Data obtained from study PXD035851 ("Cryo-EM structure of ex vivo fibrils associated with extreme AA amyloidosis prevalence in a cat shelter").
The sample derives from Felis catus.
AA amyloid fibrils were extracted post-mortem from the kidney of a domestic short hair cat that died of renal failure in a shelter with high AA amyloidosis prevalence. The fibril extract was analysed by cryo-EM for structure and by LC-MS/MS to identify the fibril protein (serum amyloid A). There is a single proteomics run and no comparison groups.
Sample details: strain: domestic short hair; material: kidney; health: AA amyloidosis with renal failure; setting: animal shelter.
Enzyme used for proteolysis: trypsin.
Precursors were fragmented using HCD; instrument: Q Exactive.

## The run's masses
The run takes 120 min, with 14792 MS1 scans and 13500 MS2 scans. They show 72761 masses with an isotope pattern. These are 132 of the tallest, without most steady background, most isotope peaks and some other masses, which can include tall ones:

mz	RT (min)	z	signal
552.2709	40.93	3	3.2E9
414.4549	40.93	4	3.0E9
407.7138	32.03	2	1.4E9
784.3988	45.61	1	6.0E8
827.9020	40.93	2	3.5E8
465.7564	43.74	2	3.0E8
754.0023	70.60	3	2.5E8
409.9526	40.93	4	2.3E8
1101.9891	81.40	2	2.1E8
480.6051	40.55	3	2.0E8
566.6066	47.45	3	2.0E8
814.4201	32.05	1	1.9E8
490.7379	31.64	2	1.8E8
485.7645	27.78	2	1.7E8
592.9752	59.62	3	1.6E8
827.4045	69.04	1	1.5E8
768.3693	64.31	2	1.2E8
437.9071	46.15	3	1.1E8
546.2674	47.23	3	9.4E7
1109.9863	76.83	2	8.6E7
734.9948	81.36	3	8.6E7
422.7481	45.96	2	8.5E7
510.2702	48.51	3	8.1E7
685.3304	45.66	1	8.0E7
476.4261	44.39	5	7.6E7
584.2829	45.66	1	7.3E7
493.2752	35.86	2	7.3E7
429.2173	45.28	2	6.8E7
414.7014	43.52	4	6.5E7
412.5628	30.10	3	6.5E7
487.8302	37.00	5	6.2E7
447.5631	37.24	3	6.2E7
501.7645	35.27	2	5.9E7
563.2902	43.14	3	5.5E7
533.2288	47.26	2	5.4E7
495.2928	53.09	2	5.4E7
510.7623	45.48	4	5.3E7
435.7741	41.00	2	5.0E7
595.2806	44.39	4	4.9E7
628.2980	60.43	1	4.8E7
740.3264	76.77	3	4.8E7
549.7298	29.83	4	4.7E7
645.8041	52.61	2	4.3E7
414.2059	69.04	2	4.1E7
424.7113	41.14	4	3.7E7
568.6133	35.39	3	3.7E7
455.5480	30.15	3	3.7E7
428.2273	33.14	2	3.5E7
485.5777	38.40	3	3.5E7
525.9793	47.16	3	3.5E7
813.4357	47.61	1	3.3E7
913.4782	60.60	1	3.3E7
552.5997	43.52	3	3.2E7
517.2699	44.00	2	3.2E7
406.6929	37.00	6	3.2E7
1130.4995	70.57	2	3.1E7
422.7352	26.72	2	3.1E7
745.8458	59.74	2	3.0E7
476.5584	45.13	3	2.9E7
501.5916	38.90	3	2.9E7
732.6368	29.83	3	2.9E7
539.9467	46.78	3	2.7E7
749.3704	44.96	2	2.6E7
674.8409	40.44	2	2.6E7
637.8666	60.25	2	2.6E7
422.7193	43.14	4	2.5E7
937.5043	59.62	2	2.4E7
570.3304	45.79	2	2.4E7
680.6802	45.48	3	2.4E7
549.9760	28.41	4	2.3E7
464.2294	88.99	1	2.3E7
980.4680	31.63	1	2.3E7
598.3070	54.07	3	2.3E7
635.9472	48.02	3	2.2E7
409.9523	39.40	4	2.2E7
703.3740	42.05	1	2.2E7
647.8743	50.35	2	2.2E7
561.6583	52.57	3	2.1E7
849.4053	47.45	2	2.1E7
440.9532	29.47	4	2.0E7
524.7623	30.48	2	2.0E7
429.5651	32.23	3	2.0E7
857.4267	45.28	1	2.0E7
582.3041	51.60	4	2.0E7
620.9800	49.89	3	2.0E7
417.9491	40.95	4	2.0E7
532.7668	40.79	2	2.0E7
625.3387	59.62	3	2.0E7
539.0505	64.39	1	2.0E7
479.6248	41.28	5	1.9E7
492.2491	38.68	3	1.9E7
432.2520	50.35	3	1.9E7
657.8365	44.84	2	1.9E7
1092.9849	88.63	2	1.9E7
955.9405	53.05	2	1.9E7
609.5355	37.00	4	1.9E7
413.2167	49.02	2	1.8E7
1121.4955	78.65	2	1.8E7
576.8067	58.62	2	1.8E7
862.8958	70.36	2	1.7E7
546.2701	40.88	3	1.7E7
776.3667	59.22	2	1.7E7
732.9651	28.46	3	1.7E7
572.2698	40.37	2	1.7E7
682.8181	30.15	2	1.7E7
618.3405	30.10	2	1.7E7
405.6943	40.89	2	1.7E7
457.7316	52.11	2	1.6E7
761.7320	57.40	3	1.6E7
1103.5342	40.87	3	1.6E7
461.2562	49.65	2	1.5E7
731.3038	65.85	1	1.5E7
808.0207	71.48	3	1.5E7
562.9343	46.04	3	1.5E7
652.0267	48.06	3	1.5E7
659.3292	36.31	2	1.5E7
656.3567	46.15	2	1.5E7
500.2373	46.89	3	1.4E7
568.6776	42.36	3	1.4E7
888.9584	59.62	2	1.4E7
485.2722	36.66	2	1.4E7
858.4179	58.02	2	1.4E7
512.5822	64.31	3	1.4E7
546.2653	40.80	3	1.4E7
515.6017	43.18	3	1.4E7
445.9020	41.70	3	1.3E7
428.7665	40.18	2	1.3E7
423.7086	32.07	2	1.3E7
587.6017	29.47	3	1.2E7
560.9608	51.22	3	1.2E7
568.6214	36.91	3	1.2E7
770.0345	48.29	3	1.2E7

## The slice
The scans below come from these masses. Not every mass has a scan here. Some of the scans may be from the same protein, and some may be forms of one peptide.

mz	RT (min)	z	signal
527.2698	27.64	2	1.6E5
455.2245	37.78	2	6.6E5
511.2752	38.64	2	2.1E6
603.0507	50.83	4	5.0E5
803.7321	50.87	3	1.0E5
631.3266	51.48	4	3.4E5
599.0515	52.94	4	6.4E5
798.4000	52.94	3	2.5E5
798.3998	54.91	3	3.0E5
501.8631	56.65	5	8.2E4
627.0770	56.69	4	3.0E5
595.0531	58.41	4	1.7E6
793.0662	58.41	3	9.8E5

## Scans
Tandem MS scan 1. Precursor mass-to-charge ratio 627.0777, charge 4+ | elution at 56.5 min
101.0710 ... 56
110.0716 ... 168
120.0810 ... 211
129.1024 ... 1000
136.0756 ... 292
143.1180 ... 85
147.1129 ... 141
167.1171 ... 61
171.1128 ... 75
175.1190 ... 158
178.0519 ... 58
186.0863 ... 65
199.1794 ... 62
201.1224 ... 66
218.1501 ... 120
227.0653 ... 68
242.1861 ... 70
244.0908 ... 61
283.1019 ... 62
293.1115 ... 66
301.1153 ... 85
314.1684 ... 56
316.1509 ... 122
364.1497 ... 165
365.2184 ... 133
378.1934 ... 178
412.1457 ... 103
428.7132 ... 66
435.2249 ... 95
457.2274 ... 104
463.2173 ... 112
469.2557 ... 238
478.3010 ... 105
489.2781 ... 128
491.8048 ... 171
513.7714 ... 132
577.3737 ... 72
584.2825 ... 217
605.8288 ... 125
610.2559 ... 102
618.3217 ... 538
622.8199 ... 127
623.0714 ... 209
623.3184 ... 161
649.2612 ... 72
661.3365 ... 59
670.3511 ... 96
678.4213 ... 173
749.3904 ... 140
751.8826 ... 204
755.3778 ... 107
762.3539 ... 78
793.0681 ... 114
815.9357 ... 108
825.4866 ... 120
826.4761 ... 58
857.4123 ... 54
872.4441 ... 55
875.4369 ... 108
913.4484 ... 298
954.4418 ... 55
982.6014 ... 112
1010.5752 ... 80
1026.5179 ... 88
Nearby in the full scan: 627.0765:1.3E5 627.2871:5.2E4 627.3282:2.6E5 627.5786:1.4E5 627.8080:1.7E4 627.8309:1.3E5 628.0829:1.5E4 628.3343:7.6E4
Possible sequences:
1) KMMEEILKYEALIGTHESNIR (confidence 0.99)
Protein: Fibrinogen C-terminal domain-containing protein (FGG, A0ABI7Z2I8)
Fragment annotation: 110.0716 [imm H], 136.0756 [imm Y], 143.1180 [internal IG-CO], 171.1128 [internal IG], 175.1190 [y1], 242.1861 [internal LK], 293.1115 [internal YE], 314.1684 [internal EAL], 364.1497 [internal YEA], 378.1934 [y6^2], 428.7132 [y7^2], 457.2274 [y8^2], 489.2781 [y4], 513.7714 [y9^2], 605.8288 [y11^2], 618.3217 [y5], 622.8199 [parent-NH3^4], 623.0714 [parent-NH3^4 iso1], 623.3184 [parent-NH3^4 iso2], 649.2612 [b5], 670.3511 [y12^2], 749.3904 [y19^3], 751.8826 [y13^2], 755.3778 [y6], 762.3539 [b6], 793.0681 [y20^3], 815.9357 [y14^2], 875.4369 [b7], 913.4484 [y8]

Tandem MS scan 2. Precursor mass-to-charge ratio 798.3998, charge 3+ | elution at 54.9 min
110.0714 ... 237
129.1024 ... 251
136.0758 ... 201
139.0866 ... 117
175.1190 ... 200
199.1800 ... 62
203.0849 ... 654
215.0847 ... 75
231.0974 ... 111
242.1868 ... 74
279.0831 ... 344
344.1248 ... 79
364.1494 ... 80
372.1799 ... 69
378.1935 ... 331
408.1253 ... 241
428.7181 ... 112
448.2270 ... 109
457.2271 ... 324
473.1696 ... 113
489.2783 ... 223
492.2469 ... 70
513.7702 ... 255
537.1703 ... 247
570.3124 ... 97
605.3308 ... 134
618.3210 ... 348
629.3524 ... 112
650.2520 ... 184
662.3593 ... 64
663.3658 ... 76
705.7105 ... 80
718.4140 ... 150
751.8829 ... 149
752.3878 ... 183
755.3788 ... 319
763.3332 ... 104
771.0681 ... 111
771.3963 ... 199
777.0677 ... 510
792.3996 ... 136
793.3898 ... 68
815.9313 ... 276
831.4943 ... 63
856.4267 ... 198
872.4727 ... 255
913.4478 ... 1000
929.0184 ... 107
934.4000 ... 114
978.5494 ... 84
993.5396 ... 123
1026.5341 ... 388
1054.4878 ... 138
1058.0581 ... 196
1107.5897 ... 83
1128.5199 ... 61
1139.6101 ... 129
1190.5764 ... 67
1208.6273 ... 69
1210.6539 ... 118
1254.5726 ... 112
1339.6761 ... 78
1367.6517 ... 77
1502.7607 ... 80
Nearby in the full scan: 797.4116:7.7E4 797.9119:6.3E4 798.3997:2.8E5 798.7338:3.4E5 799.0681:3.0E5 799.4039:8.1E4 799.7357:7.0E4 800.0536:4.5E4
Against scan 1, this peptide measures about 112.10 Da lighter. Shared peaks include that scan's y6, y6^2, y7^2, y8, y8^2, y9^2, y13^2 and y14^2. Moved by the same mass: that scan's b5 to 537.1703 (b4 here), b6 to 650.2520 (b5 here), b7 to 763.3332 (b6 here).
Possible sequences:
1) MM(ox)EEILKYEALIGTHESNIR (confidence 0.50)
2) M(ox)MEEILKYEALIGTHESNIR (confidence 0.50)
Same sequence; the site is what is uncertain.
Protein: Fibrinogen C-terminal domain-containing protein (FGG, A0ABI7Z2I8)
Fragment annotation for the leading candidate: 110.0714 [imm H], 136.0758 [imm Y], 175.1190 [y1], 215.0847 [b2-CH4SO], 242.1868 [internal LK], 279.0831 [b2], 344.1248 [b3-CH4SO], 364.1494 [internal YEA], 378.1935 [y6^2], 408.1253 [b3], 428.7181 [y7^2], 448.2270 [y8-H2O^2], 457.2271 [y8^2], 473.1696 [b4-CH4SO], 489.2783 [y4], 492.2469 [internal KYEA], 513.7702 [y9^2], 537.1703 [b4], 570.3124 [y10^2], 618.3210 [y5], 650.2520 [b5], 705.7105 [y18^3], 751.8829 [y13^2], 752.3878 [y13^2 iso1], 755.3788 [y6], 763.3332 [b6], 777.0677 [parent-CH4SO^3], 792.3996 [parent-H2O^3], 815.9313 [y14^2], 856.4267 [y7], 872.4727 [y15^2], 913.4478 [y8], 929.0184 [y16^2], 993.5396 [y17^2], 1026.5341 [y9], 1054.4878 [b8], 1058.0581 [y18^2], 1139.6101 [y10], 1190.5764 [b10-CH4SO], 1210.6539 [y11], 1254.5726 [b10], 1367.6517 [b11], 1502.7607 [y13]

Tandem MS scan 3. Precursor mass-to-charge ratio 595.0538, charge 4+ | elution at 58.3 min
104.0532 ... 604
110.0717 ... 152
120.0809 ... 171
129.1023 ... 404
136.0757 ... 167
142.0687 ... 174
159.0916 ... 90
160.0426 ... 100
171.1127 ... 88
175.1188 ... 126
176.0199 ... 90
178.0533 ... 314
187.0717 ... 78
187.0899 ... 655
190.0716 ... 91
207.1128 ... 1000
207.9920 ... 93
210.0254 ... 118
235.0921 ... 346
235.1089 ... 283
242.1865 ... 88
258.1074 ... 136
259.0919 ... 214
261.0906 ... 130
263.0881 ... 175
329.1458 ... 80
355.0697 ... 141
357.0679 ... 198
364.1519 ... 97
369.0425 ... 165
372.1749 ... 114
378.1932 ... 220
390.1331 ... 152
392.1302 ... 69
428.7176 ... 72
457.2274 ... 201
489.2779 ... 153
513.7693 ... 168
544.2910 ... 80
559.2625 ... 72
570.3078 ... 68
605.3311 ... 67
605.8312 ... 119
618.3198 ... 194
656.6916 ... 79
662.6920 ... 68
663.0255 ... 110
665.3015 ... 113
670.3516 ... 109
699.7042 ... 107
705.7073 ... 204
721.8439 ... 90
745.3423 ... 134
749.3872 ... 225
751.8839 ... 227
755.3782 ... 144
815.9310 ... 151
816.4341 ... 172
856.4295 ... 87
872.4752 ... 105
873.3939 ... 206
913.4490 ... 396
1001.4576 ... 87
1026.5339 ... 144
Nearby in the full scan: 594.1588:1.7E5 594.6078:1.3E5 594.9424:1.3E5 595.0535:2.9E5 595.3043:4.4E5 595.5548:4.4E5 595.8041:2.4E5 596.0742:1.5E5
Relative to scan 1, the neutral mass is about 128.10 Da lighter. The peaks in common include scan 1's y8, y8^2, y9^2, y11^2, y12^2, y13^2, y14^2 and y19^3.
Possible sequences:
1) MMEEILKYEALIGTHESNIR (confidence 0.99)
Protein: Fibrinogen C-terminal domain-containing protein (FGG, A0ABI7Z2I8)
Fragment annotation: 104.0532 [imm M], 110.0717 [imm H], 136.0757 [imm Y], 171.1127 [internal IG], 175.1188 [y1], 235.0921 [a2], 242.1865 [internal LK], 259.0919 [internal EE], 261.0906 [internal ME], 263.0881 [b2], 364.1519 [internal YEA], 372.1749 [internal EEI], 378.1932 [y6^2], 390.1331 [internal MEE], 392.1302 [b3], 428.7176 [y7^2], 457.2274 [y8^2], 489.2779 [y4], 513.7693 [y9^2], 544.2910 [y14^3], 570.3078 [y10^2], 605.8312 [y11^2], 618.3198 [y5], 662.6920 [y17^3], 663.0255 [y17^3 iso1], 670.3516 [y12^2], 705.7073 [y18^3], 749.3872 [y19^3], 751.8839 [y13^2], 755.3782 [y6], 815.9310 [y14^2], 816.4341 [y14^2 iso1], 856.4295 [y7], 872.4752 [y15^2], 913.4490 [y8], 1026.5339 [y9]

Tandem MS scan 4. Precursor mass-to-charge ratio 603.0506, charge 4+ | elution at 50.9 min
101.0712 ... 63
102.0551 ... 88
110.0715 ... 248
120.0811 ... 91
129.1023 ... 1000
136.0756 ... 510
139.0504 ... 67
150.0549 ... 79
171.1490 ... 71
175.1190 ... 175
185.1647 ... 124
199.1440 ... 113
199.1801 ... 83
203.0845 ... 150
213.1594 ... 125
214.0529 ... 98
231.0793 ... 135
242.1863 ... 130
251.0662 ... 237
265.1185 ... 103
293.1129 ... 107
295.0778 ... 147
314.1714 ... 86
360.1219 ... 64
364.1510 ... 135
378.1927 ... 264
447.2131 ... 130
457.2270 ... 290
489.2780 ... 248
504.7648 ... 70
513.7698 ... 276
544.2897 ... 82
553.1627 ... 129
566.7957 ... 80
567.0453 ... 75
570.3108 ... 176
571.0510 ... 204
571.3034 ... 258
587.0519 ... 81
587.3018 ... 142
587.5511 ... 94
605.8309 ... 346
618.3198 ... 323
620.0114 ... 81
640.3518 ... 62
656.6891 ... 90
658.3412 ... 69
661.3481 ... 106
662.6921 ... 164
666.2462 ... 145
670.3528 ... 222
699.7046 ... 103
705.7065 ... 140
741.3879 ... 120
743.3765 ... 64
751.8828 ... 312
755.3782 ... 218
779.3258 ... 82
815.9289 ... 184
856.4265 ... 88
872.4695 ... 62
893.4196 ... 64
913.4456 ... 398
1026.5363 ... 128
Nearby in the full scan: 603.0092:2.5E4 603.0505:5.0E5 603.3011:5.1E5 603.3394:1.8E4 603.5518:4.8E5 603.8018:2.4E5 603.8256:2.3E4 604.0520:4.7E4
Compared with scan 3, the neutral mass is about 31.99 Da heavier. Recurring here: that scan's y11^2, y12^2, y13^2, y14^2, y14^3, y15^2, y17^3 and y18^3. Shifted by that mass: scan 3's b2 to 295.0778.
Possible sequences:
1) M(ox)M(ox)EEILKYEALIGTHESNIR (confidence 0.99)
Protein: Fibrinogen C-terminal domain-containing protein (FGG, A0ABI7Z2I8)
Fragment annotation: 102.0551 [imm E], 110.0715 [imm H], 136.0756 [imm Y], 175.1190 [y1], 231.0793 [b2-CH4SO], 242.1863 [internal LK], 265.1185 [internal YE-CO], 293.1129 [internal YE], 295.0778 [b2], 314.1714 [internal EAL], 360.1219 [b3-CH4SO], 364.1510 [internal YEA], 378.1927 [y6^2], 457.2270 [y8^2], 489.2780 [y4], 504.7648 [y9-H2O^2], 513.7698 [y9^2], 544.2897 [y14^3], 553.1627 [b4], 570.3108 [y10^2], 587.0519 [parent-CH4SO^4], 587.3018 [parent-CH4SO^4 iso1], 587.5511 [parent-CH4SO^4 iso2], 605.8309 [y11^2], 618.3198 [y5], 661.3481 [y12-H2O^2], 662.6921 [y17^3], 666.2462 [b5], 670.3528 [y12^2], 705.7065 [y18^3], 743.3765 [y13-NH3^2], 751.8828 [y13^2], 755.3782 [y6], 779.3258 [b6], 815.9289 [y14^2], 856.4265 [y7], 872.4695 [y15^2], 913.4456 [y8], 1026.5363 [y9]

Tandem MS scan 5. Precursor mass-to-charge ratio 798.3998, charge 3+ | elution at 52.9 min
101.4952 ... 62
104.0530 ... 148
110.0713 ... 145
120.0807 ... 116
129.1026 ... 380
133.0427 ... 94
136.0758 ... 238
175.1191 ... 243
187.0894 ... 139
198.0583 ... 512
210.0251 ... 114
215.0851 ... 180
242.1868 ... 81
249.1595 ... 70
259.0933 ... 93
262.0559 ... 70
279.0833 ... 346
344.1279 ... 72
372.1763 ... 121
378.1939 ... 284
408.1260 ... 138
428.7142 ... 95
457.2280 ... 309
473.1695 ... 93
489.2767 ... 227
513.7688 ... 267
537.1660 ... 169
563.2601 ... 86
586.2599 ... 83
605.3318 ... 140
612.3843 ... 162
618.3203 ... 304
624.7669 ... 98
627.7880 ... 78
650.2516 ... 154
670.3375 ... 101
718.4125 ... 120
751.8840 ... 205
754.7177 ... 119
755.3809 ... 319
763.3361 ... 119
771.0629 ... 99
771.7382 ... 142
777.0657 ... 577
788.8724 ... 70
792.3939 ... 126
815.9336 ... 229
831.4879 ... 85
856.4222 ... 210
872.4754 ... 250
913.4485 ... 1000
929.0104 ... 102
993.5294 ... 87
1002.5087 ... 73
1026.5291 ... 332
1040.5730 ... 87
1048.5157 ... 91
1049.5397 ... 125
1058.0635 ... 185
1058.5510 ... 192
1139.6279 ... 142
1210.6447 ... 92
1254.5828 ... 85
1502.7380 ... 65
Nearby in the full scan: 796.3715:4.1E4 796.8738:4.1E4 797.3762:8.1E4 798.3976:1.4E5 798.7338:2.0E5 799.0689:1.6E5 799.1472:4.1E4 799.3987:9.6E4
Against scan 4, the neutral mass is about 16.00 Da lighter. Shared peaks include that scan's y7, y8, y8^2, y9, y9^2, y13^2, y14^2 and y15^2. Moved by the same mass: that scan's b2 to 279.0833, b4 to 537.1660, b5 to 650.2516, b6 to 763.3361.
Possible sequences:
1) MM(ox)EEILKYEALIGTHESNIR (confidence 0.70)
2) M(ox)MEEILKYEALIGTHESNIR (confidence 0.25)
Same sequence; the site is what is uncertain.
Protein: Fibrinogen C-terminal domain-containing protein (FGG, A0ABI7Z2I8)
Fragment annotation for the leading candidate: 104.0530 [imm M], 110.0713 [imm H], 136.0758 [imm Y], 175.1191 [y1], 215.0851 [b2-CH4SO], 242.1868 [internal LK], 259.0933 [internal EE], 279.0833 [b2], 344.1279 [b3-CH4SO], 372.1763 [internal EEI], 378.1939 [y6^2], 408.1260 [b3], 428.7142 [y7^2], 457.2280 [y8^2], 473.1695 [b4-CH4SO], 489.2767 [y4], 513.7688 [y9^2], 537.1660 [b4], 618.3203 [y5], 627.7880 [b10^2], 650.2516 [b5], 751.8840 [y13^2], 754.7177 [y19^3], 755.3809 [y6], 763.3361 [b6], 777.0657 [parent-CH4SO^3], 792.3939 [parent-H2O^3], 815.9336 [y14^2], 856.4222 [y7], 872.4754 [y15^2], 913.4485 [y8], 929.0104 [y16^2], 993.5294 [y17^2], 1026.5291 [y9], 1049.5397 [y18-NH3^2], 1058.0635 [y18^2], 1139.6279 [y10], 1210.6447 [y11], 1254.5828 [b10], 1502.7380 [y13]

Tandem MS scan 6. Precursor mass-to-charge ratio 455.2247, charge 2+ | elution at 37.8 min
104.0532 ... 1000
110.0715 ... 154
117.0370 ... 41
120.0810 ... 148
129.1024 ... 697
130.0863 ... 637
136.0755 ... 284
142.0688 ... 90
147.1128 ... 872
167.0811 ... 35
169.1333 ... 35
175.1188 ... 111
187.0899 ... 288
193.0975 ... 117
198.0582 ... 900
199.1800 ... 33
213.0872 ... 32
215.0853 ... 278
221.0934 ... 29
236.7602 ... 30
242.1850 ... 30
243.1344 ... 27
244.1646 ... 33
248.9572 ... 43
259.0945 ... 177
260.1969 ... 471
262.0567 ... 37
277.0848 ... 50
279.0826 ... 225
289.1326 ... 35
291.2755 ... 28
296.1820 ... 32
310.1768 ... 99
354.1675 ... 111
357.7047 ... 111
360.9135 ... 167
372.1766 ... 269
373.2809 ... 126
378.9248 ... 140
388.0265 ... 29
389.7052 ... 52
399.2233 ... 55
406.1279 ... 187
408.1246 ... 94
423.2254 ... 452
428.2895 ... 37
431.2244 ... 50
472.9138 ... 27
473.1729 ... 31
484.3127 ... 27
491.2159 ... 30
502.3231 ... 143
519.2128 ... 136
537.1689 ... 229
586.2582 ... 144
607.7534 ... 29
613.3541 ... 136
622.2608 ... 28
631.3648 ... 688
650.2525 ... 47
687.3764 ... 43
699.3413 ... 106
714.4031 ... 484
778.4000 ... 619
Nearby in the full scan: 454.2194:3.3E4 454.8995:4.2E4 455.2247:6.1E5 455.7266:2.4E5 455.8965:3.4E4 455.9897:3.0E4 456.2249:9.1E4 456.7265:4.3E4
Possible sequences:
1) MM(ox)EEILK (confidence 0.99)
Protein: Fibrinogen C-terminal domain-containing protein (FGG, A0ABI7Z2I8)
Fragment annotation: 104.0532 [imm M], 129.1024 [y1-H2O], 130.0863 [y1-NH3], 147.1128 [y1], 215.0853 [b2-CH4SO], 242.1850 [y2-H2O], 243.1344 [internal EI], 259.0945 [internal EE], 260.1969 [y2], 277.0848 [internal M(ox)E], 279.0826 [b2], 354.1675 [internal EEI-H2O], 357.7047 [y6-CH4SO^2], 372.1766 [internal EEI], 373.2809 [y3], 389.7052 [y6^2], 406.1279 [internal M(ox)EE], 408.1246 [b3], 423.2254 [parent-CH4SO^2], 473.1729 [b4-CH4SO], 484.3127 [y4-H2O], 502.3231 [y4], 519.2128 [internal M(ox)EEI], 537.1689 [b4], 586.2582 [b5-CH4SO], 613.3541 [y5-H2O], 622.2608 [a5], 631.3648 [y5], 650.2525 [b5], 699.3413 [b6-CH4SO], 714.4031 [y6-CH4SO], 778.4000 [y6]

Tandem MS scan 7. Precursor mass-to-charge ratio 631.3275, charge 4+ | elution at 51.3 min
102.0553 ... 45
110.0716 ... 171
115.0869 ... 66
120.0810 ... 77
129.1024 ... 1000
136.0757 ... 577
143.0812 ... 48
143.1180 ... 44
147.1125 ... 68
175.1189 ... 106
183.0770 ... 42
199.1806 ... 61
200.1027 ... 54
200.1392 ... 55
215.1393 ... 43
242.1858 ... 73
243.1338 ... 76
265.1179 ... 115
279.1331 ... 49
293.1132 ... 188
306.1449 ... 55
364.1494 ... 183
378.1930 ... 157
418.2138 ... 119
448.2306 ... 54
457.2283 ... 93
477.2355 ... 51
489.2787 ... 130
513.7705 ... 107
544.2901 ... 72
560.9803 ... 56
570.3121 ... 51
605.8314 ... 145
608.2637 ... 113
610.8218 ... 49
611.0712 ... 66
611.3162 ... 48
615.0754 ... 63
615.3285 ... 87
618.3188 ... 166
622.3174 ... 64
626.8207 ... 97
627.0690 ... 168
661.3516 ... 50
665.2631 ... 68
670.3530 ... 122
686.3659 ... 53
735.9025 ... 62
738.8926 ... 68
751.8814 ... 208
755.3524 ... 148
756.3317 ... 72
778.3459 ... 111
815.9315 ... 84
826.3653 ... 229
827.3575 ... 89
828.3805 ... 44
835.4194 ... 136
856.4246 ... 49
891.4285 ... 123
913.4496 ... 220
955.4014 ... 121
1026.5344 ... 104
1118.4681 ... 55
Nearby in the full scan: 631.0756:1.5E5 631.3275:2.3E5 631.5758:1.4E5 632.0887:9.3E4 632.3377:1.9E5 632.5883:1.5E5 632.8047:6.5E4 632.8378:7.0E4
Possible sequences:
1) KMM(ox)EEILKYEALIGTHESNIR picked at isotope +1 (confidence 0.60)
2) KM(ox)MEEILKYEALIGTHESNIR picked at isotope +1 (confidence 0.35)
Same sequence; the site is what is uncertain.
Protein: Fibrinogen C-terminal domain-containing protein (FGG, A0ABI7Z2I8)
Fragment annotation for the leading candidate: 102.0553 [imm E], 110.0716 [imm H], 136.0757 [imm Y], 175.1189 [y1], 215.1393 [internal EI-CO], 242.1858 [internal LK], 243.1338 [internal EI], 265.1179 [internal YE-CO], 293.1132 [internal YE], 364.1494 [internal YEA], 378.1930 [y6^2], 457.2283 [y8^2], 477.2355 [internal YEAL], 489.2787 [y4], 513.7705 [y9^2], 544.2901 [y14^3], 570.3121 [y10^2], 605.8314 [y11^2], 615.0754 [parent-CH4SO^4], 615.3285 [parent-CH4SO^4 iso1], 618.3188 [y5], 626.8207 [parent-NH3^4], 627.0690 [parent-NH3^4 iso1], 661.3516 [y12-H2O^2], 665.2631 [b5], 670.3530 [y12^2], 751.8814 [y13^2], 778.3459 [b6], 815.9315 [y14^2], 856.4246 [y7], 891.4285 [b7], 913.4496 [y8], 1026.5344 [y9]

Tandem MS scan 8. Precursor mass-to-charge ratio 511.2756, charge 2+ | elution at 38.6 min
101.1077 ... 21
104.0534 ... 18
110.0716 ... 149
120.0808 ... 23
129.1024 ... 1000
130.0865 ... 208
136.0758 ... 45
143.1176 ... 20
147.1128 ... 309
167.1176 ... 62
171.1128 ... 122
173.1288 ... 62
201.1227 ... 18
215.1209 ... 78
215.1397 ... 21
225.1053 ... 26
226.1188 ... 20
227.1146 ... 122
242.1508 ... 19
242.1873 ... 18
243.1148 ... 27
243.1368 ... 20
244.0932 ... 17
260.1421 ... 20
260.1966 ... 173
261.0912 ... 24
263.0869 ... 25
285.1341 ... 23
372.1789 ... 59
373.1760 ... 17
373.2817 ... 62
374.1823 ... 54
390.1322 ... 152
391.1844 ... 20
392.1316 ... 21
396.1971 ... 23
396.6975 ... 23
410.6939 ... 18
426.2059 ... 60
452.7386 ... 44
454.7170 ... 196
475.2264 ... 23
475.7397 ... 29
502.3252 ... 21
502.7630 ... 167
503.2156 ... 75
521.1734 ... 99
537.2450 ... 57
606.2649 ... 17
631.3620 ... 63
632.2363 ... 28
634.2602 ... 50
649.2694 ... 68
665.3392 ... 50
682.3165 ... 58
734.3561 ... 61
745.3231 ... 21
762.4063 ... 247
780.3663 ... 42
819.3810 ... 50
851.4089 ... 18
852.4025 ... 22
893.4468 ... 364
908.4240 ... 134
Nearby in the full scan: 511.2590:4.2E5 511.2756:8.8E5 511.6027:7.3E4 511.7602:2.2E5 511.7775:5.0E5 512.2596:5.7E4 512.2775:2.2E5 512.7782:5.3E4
Compared with scan 6, the neutral mass is about 112.10 Da heavier. Recurring here: that scan's y1, y2, y3, y4 and y5. Shifted by that mass: scan 6's b2 to 391.1844 (b3 here), b4 to 649.2694 (b5 here).
Possible sequences:
1) KMMEEILK (confidence 0.99)
Protein: Fibrinogen C-terminal domain-containing protein (FGG, A0ABI7Z2I8)
Fragment annotation: 101.1077 [a1], 104.0534 [imm M], 129.1024 [y1-H2O], 130.0865 [y1-NH3], 147.1128 [y1], 242.1873 [y2-H2O], 243.1148 [b2-NH3], 260.1421 [b2], 260.1966 [y2], 372.1789 [internal EEI], 373.1760 [b3-H2O], 373.2817 [y3], 390.1322 [internal MEE], 391.1844 [b3], 392.1316 [internal MME], 502.3252 [y4], 502.7630 [parent-NH3^2], 503.2156 [internal MEEI], 521.1734 [internal MMEE], 631.3620 [y5], 632.2363 [b5-NH3], 649.2694 [b5], 745.3231 [b6-NH3], 762.4063 [y6], 893.4468 [y7]

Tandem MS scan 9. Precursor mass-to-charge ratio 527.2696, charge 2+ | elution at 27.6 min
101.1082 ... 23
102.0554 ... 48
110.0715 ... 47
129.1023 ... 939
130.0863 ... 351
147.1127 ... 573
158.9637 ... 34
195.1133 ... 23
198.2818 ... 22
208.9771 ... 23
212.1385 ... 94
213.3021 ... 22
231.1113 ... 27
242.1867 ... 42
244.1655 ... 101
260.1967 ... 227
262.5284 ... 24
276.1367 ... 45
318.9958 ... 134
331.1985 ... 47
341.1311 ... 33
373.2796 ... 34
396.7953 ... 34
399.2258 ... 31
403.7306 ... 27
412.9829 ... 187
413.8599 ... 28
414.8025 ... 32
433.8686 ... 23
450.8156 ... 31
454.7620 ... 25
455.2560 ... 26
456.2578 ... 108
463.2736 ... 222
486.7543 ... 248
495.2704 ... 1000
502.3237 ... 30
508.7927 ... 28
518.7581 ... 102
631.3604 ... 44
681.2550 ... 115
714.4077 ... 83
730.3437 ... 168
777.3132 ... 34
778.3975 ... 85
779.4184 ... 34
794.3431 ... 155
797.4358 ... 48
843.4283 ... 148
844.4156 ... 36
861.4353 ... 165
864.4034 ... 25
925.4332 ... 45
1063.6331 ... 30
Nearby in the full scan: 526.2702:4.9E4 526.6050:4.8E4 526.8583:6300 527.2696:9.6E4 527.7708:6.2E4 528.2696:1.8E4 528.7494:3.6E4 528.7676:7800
Compared with scan 8, the neutral mass is about 31.99 Da heavier. Recurring here: scan 8's y1, y2, y3, y4 and y5. Moved by the same mass: scan 8's b5 to 681.2550, y7 to 925.4332.
Possible sequences:
1) KM(ox)M(ox)EEILK (confidence 0.99)
Protein: Fibrinogen C-terminal domain-containing protein (FGG, A0ABI7Z2I8)
Fragment annotation: 101.1082 [a1], 102.0554 [imm E], 129.1023 [y1-H2O], 130.0863 [y1-NH3], 147.1127 [y1], 212.1385 [b2-CH4SO], 242.1867 [y2-H2O], 260.1967 [y2], 276.1367 [b2], 341.1311 [b5^2], 373.2796 [y3], 495.2704 [parent-CH4SO^2], 502.3237 [y4], 518.7581 [parent-NH3^2], 631.3604 [y5], 681.2550 [b5], 730.3437 [b6-CH4SO], 777.3132 [b6-NH3], 778.3975 [y6], 794.3431 [b6], 843.4283 [b7-CH4SO], 861.4353 [y7-CH4SO], 925.4332 [y7]

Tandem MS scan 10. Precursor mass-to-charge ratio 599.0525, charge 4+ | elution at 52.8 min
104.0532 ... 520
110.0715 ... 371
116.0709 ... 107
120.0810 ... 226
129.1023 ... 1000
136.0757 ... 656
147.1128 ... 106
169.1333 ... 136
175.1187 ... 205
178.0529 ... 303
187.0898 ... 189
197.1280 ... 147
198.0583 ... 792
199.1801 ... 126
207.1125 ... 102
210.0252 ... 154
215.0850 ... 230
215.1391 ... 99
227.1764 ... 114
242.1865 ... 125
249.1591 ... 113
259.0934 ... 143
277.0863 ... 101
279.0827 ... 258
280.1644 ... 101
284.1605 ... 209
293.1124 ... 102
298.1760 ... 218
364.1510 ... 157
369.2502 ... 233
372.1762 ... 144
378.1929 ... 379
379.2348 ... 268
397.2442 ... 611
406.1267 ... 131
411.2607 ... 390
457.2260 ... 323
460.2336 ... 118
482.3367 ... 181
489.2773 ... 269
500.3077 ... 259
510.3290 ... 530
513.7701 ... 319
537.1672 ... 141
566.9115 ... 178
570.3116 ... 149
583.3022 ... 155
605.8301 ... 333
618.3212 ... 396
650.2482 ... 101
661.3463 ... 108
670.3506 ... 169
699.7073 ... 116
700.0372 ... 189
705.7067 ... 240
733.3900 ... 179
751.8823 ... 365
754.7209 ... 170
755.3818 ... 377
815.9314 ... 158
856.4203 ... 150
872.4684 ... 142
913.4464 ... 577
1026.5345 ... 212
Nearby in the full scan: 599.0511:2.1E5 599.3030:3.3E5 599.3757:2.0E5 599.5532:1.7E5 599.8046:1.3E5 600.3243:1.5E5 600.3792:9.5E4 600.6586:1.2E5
Against scan 4, this peptide measures about 15.99 Da lighter. The peaks in common include scan 4's y9^2, y10^2, y11^2, y12^2, y13^2, y14^2, y15^2 and y18^3. Moved by the same mass: that scan's b2 to 279.0827, b4 to 537.1672, b5 to 650.2482.
Possible sequences:
1) M(ox)MEEILKYEALIGTHESNIR (confidence 0.65)
2) MM(ox)EEILKYEALIGTHESNIR (confidence 0.35)
Same sequence; the site is what is uncertain.
Protein: Fibrinogen C-terminal domain-containing protein (FGG, A0ABI7Z2I8)
Fragment annotation for the leading candidate: 104.0532 [imm M], 110.0715 [imm H], 136.0757 [imm Y], 175.1187 [y1], 199.1801 [internal IL-CO], 215.0850 [b2-CH4SO], 227.1764 [internal IL], 242.1865 [internal LK], 259.0934 [internal EE], 279.0827 [b2], 293.1124 [internal YE], 364.1510 [internal YEA], 372.1762 [internal EEI], 378.1929 [y6^2], 457.2260 [y8^2], 489.2773 [y4], 513.7701 [y9^2], 537.1672 [b4], 570.3116 [y10^2], 605.8301 [y11^2], 618.3212 [y5], 650.2482 [b5], 661.3463 [y12-H2O^2], 670.3506 [y12^2], 705.7067 [y18^3], 751.8823 [y13^2], 755.3818 [y6], 815.9314 [y14^2], 856.4203 [y7], 872.4684 [y15^2], 913.4464 [y8], 1026.5345 [y9]

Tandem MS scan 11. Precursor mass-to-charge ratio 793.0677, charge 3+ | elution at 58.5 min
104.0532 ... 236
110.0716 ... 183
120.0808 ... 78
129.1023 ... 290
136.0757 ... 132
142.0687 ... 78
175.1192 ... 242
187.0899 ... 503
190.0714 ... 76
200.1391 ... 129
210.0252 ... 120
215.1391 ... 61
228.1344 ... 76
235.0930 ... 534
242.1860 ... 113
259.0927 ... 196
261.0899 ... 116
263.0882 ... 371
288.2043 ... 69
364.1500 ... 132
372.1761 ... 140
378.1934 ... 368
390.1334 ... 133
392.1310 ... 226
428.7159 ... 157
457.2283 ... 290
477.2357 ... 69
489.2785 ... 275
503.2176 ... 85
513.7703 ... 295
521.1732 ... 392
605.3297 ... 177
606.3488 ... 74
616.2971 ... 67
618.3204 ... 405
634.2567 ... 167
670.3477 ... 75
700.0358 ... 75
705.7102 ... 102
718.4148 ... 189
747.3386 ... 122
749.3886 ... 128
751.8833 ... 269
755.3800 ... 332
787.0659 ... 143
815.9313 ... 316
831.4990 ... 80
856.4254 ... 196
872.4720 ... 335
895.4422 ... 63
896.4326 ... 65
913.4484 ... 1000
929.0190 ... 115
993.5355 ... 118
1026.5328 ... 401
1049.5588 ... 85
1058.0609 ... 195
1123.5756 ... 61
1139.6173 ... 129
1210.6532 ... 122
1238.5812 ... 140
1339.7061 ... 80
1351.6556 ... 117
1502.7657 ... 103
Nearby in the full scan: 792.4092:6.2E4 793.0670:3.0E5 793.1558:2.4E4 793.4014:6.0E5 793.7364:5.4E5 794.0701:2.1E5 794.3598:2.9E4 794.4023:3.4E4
Same neutral mass as scan 3, in a different charge state and at about the same time. Shared peaks include scan 3's y9, y9^2, y12^2, y13^2, y14^2, y15^2, y18^3 and y19^3.
Possible sequences:
1) MMEEILKYEALIGTHESNIR (confidence 0.99)
Protein: Fibrinogen C-terminal domain-containing protein (FGG, A0ABI7Z2I8)
Fragment annotation: 104.0532 [imm M], 110.0716 [imm H], 136.0757 [imm Y], 175.1192 [y1], 200.1391 [internal NI-CO], 228.1344 [internal NI], 235.0930 [a2], 242.1860 [internal LK], 259.0927 [internal EE], 261.0899 [internal ME], 263.0882 [b2], 288.2043 [y2], 364.1500 [internal YEA], 372.1761 [internal EEI], 378.1934 [y6^2], 390.1334 [internal MEE], 392.1310 [b3], 428.7159 [y7^2], 457.2283 [y8^2], 477.2357 [internal YEAL], 489.2785 [y4], 503.2176 [internal MEEI], 513.7703 [y9^2], 521.1732 [b4], 618.3204 [y5], 634.2567 [b5], 670.3477 [y12^2], 705.7102 [y18^3], 747.3386 [b6], 749.3886 [y19^3], 751.8833 [y13^2], 755.3800 [y6], 787.0659 [parent-H2O^3], 815.9313 [y14^2], 856.4254 [y7], 872.4720 [y15^2], 895.4422 [y8-H2O], 913.4484 [y8], 929.0190 [y16^2], 993.5355 [y17^2], 1026.5328 [y9], 1058.0609 [y18^2], 1123.5756 [y19^2], 1139.6173 [y10], 1210.6532 [y11], 1238.5812 [b10], 1339.7061 [y12], 1351.6556 [b11], 1502.7657 [y13]

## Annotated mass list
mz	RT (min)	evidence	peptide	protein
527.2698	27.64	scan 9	KM(ox)M(ox)EEILK	FGG
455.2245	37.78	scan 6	MM(ox)EEILK	FGG
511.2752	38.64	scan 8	KMMEEILK	FGG
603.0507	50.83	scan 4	M(ox)M(ox)EEILKYEALIGTHESNIR	FGG
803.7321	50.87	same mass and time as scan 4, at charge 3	M(ox)M(ox)EEILKYEALIGTHESNIR	FGG
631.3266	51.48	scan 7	KMM(ox)EEILKYEALIGTHESNIR picked at isotope +1 (site uncertain)	FGG
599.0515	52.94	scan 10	M(ox)MEEILKYEALIGTHESNIR (site uncertain)	FGG
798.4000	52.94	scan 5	MM(ox)EEILKYEALIGTHESNIR (site uncertain)	FGG
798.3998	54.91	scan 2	MM(ox)EEILKYEALIGTHESNIR (site uncertain)	FGG
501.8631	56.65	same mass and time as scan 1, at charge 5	KMMEEILKYEALIGTHESNIR	FGG
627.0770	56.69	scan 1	KMMEEILKYEALIGTHESNIR	FGG
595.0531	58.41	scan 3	MMEEILKYEALIGTHESNIR	FGG
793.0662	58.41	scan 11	MMEEILKYEALIGTHESNIR	FGG

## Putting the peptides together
- Scans 1, 2, 3, 4, 5, 6, 7, 8, 9, 10 and 11: 4 peptides of Fibrinogen C-terminal domain-containing protein (FGG, A0ABI7Z2I8). These scans cover residues 99-119 of its 422 residues.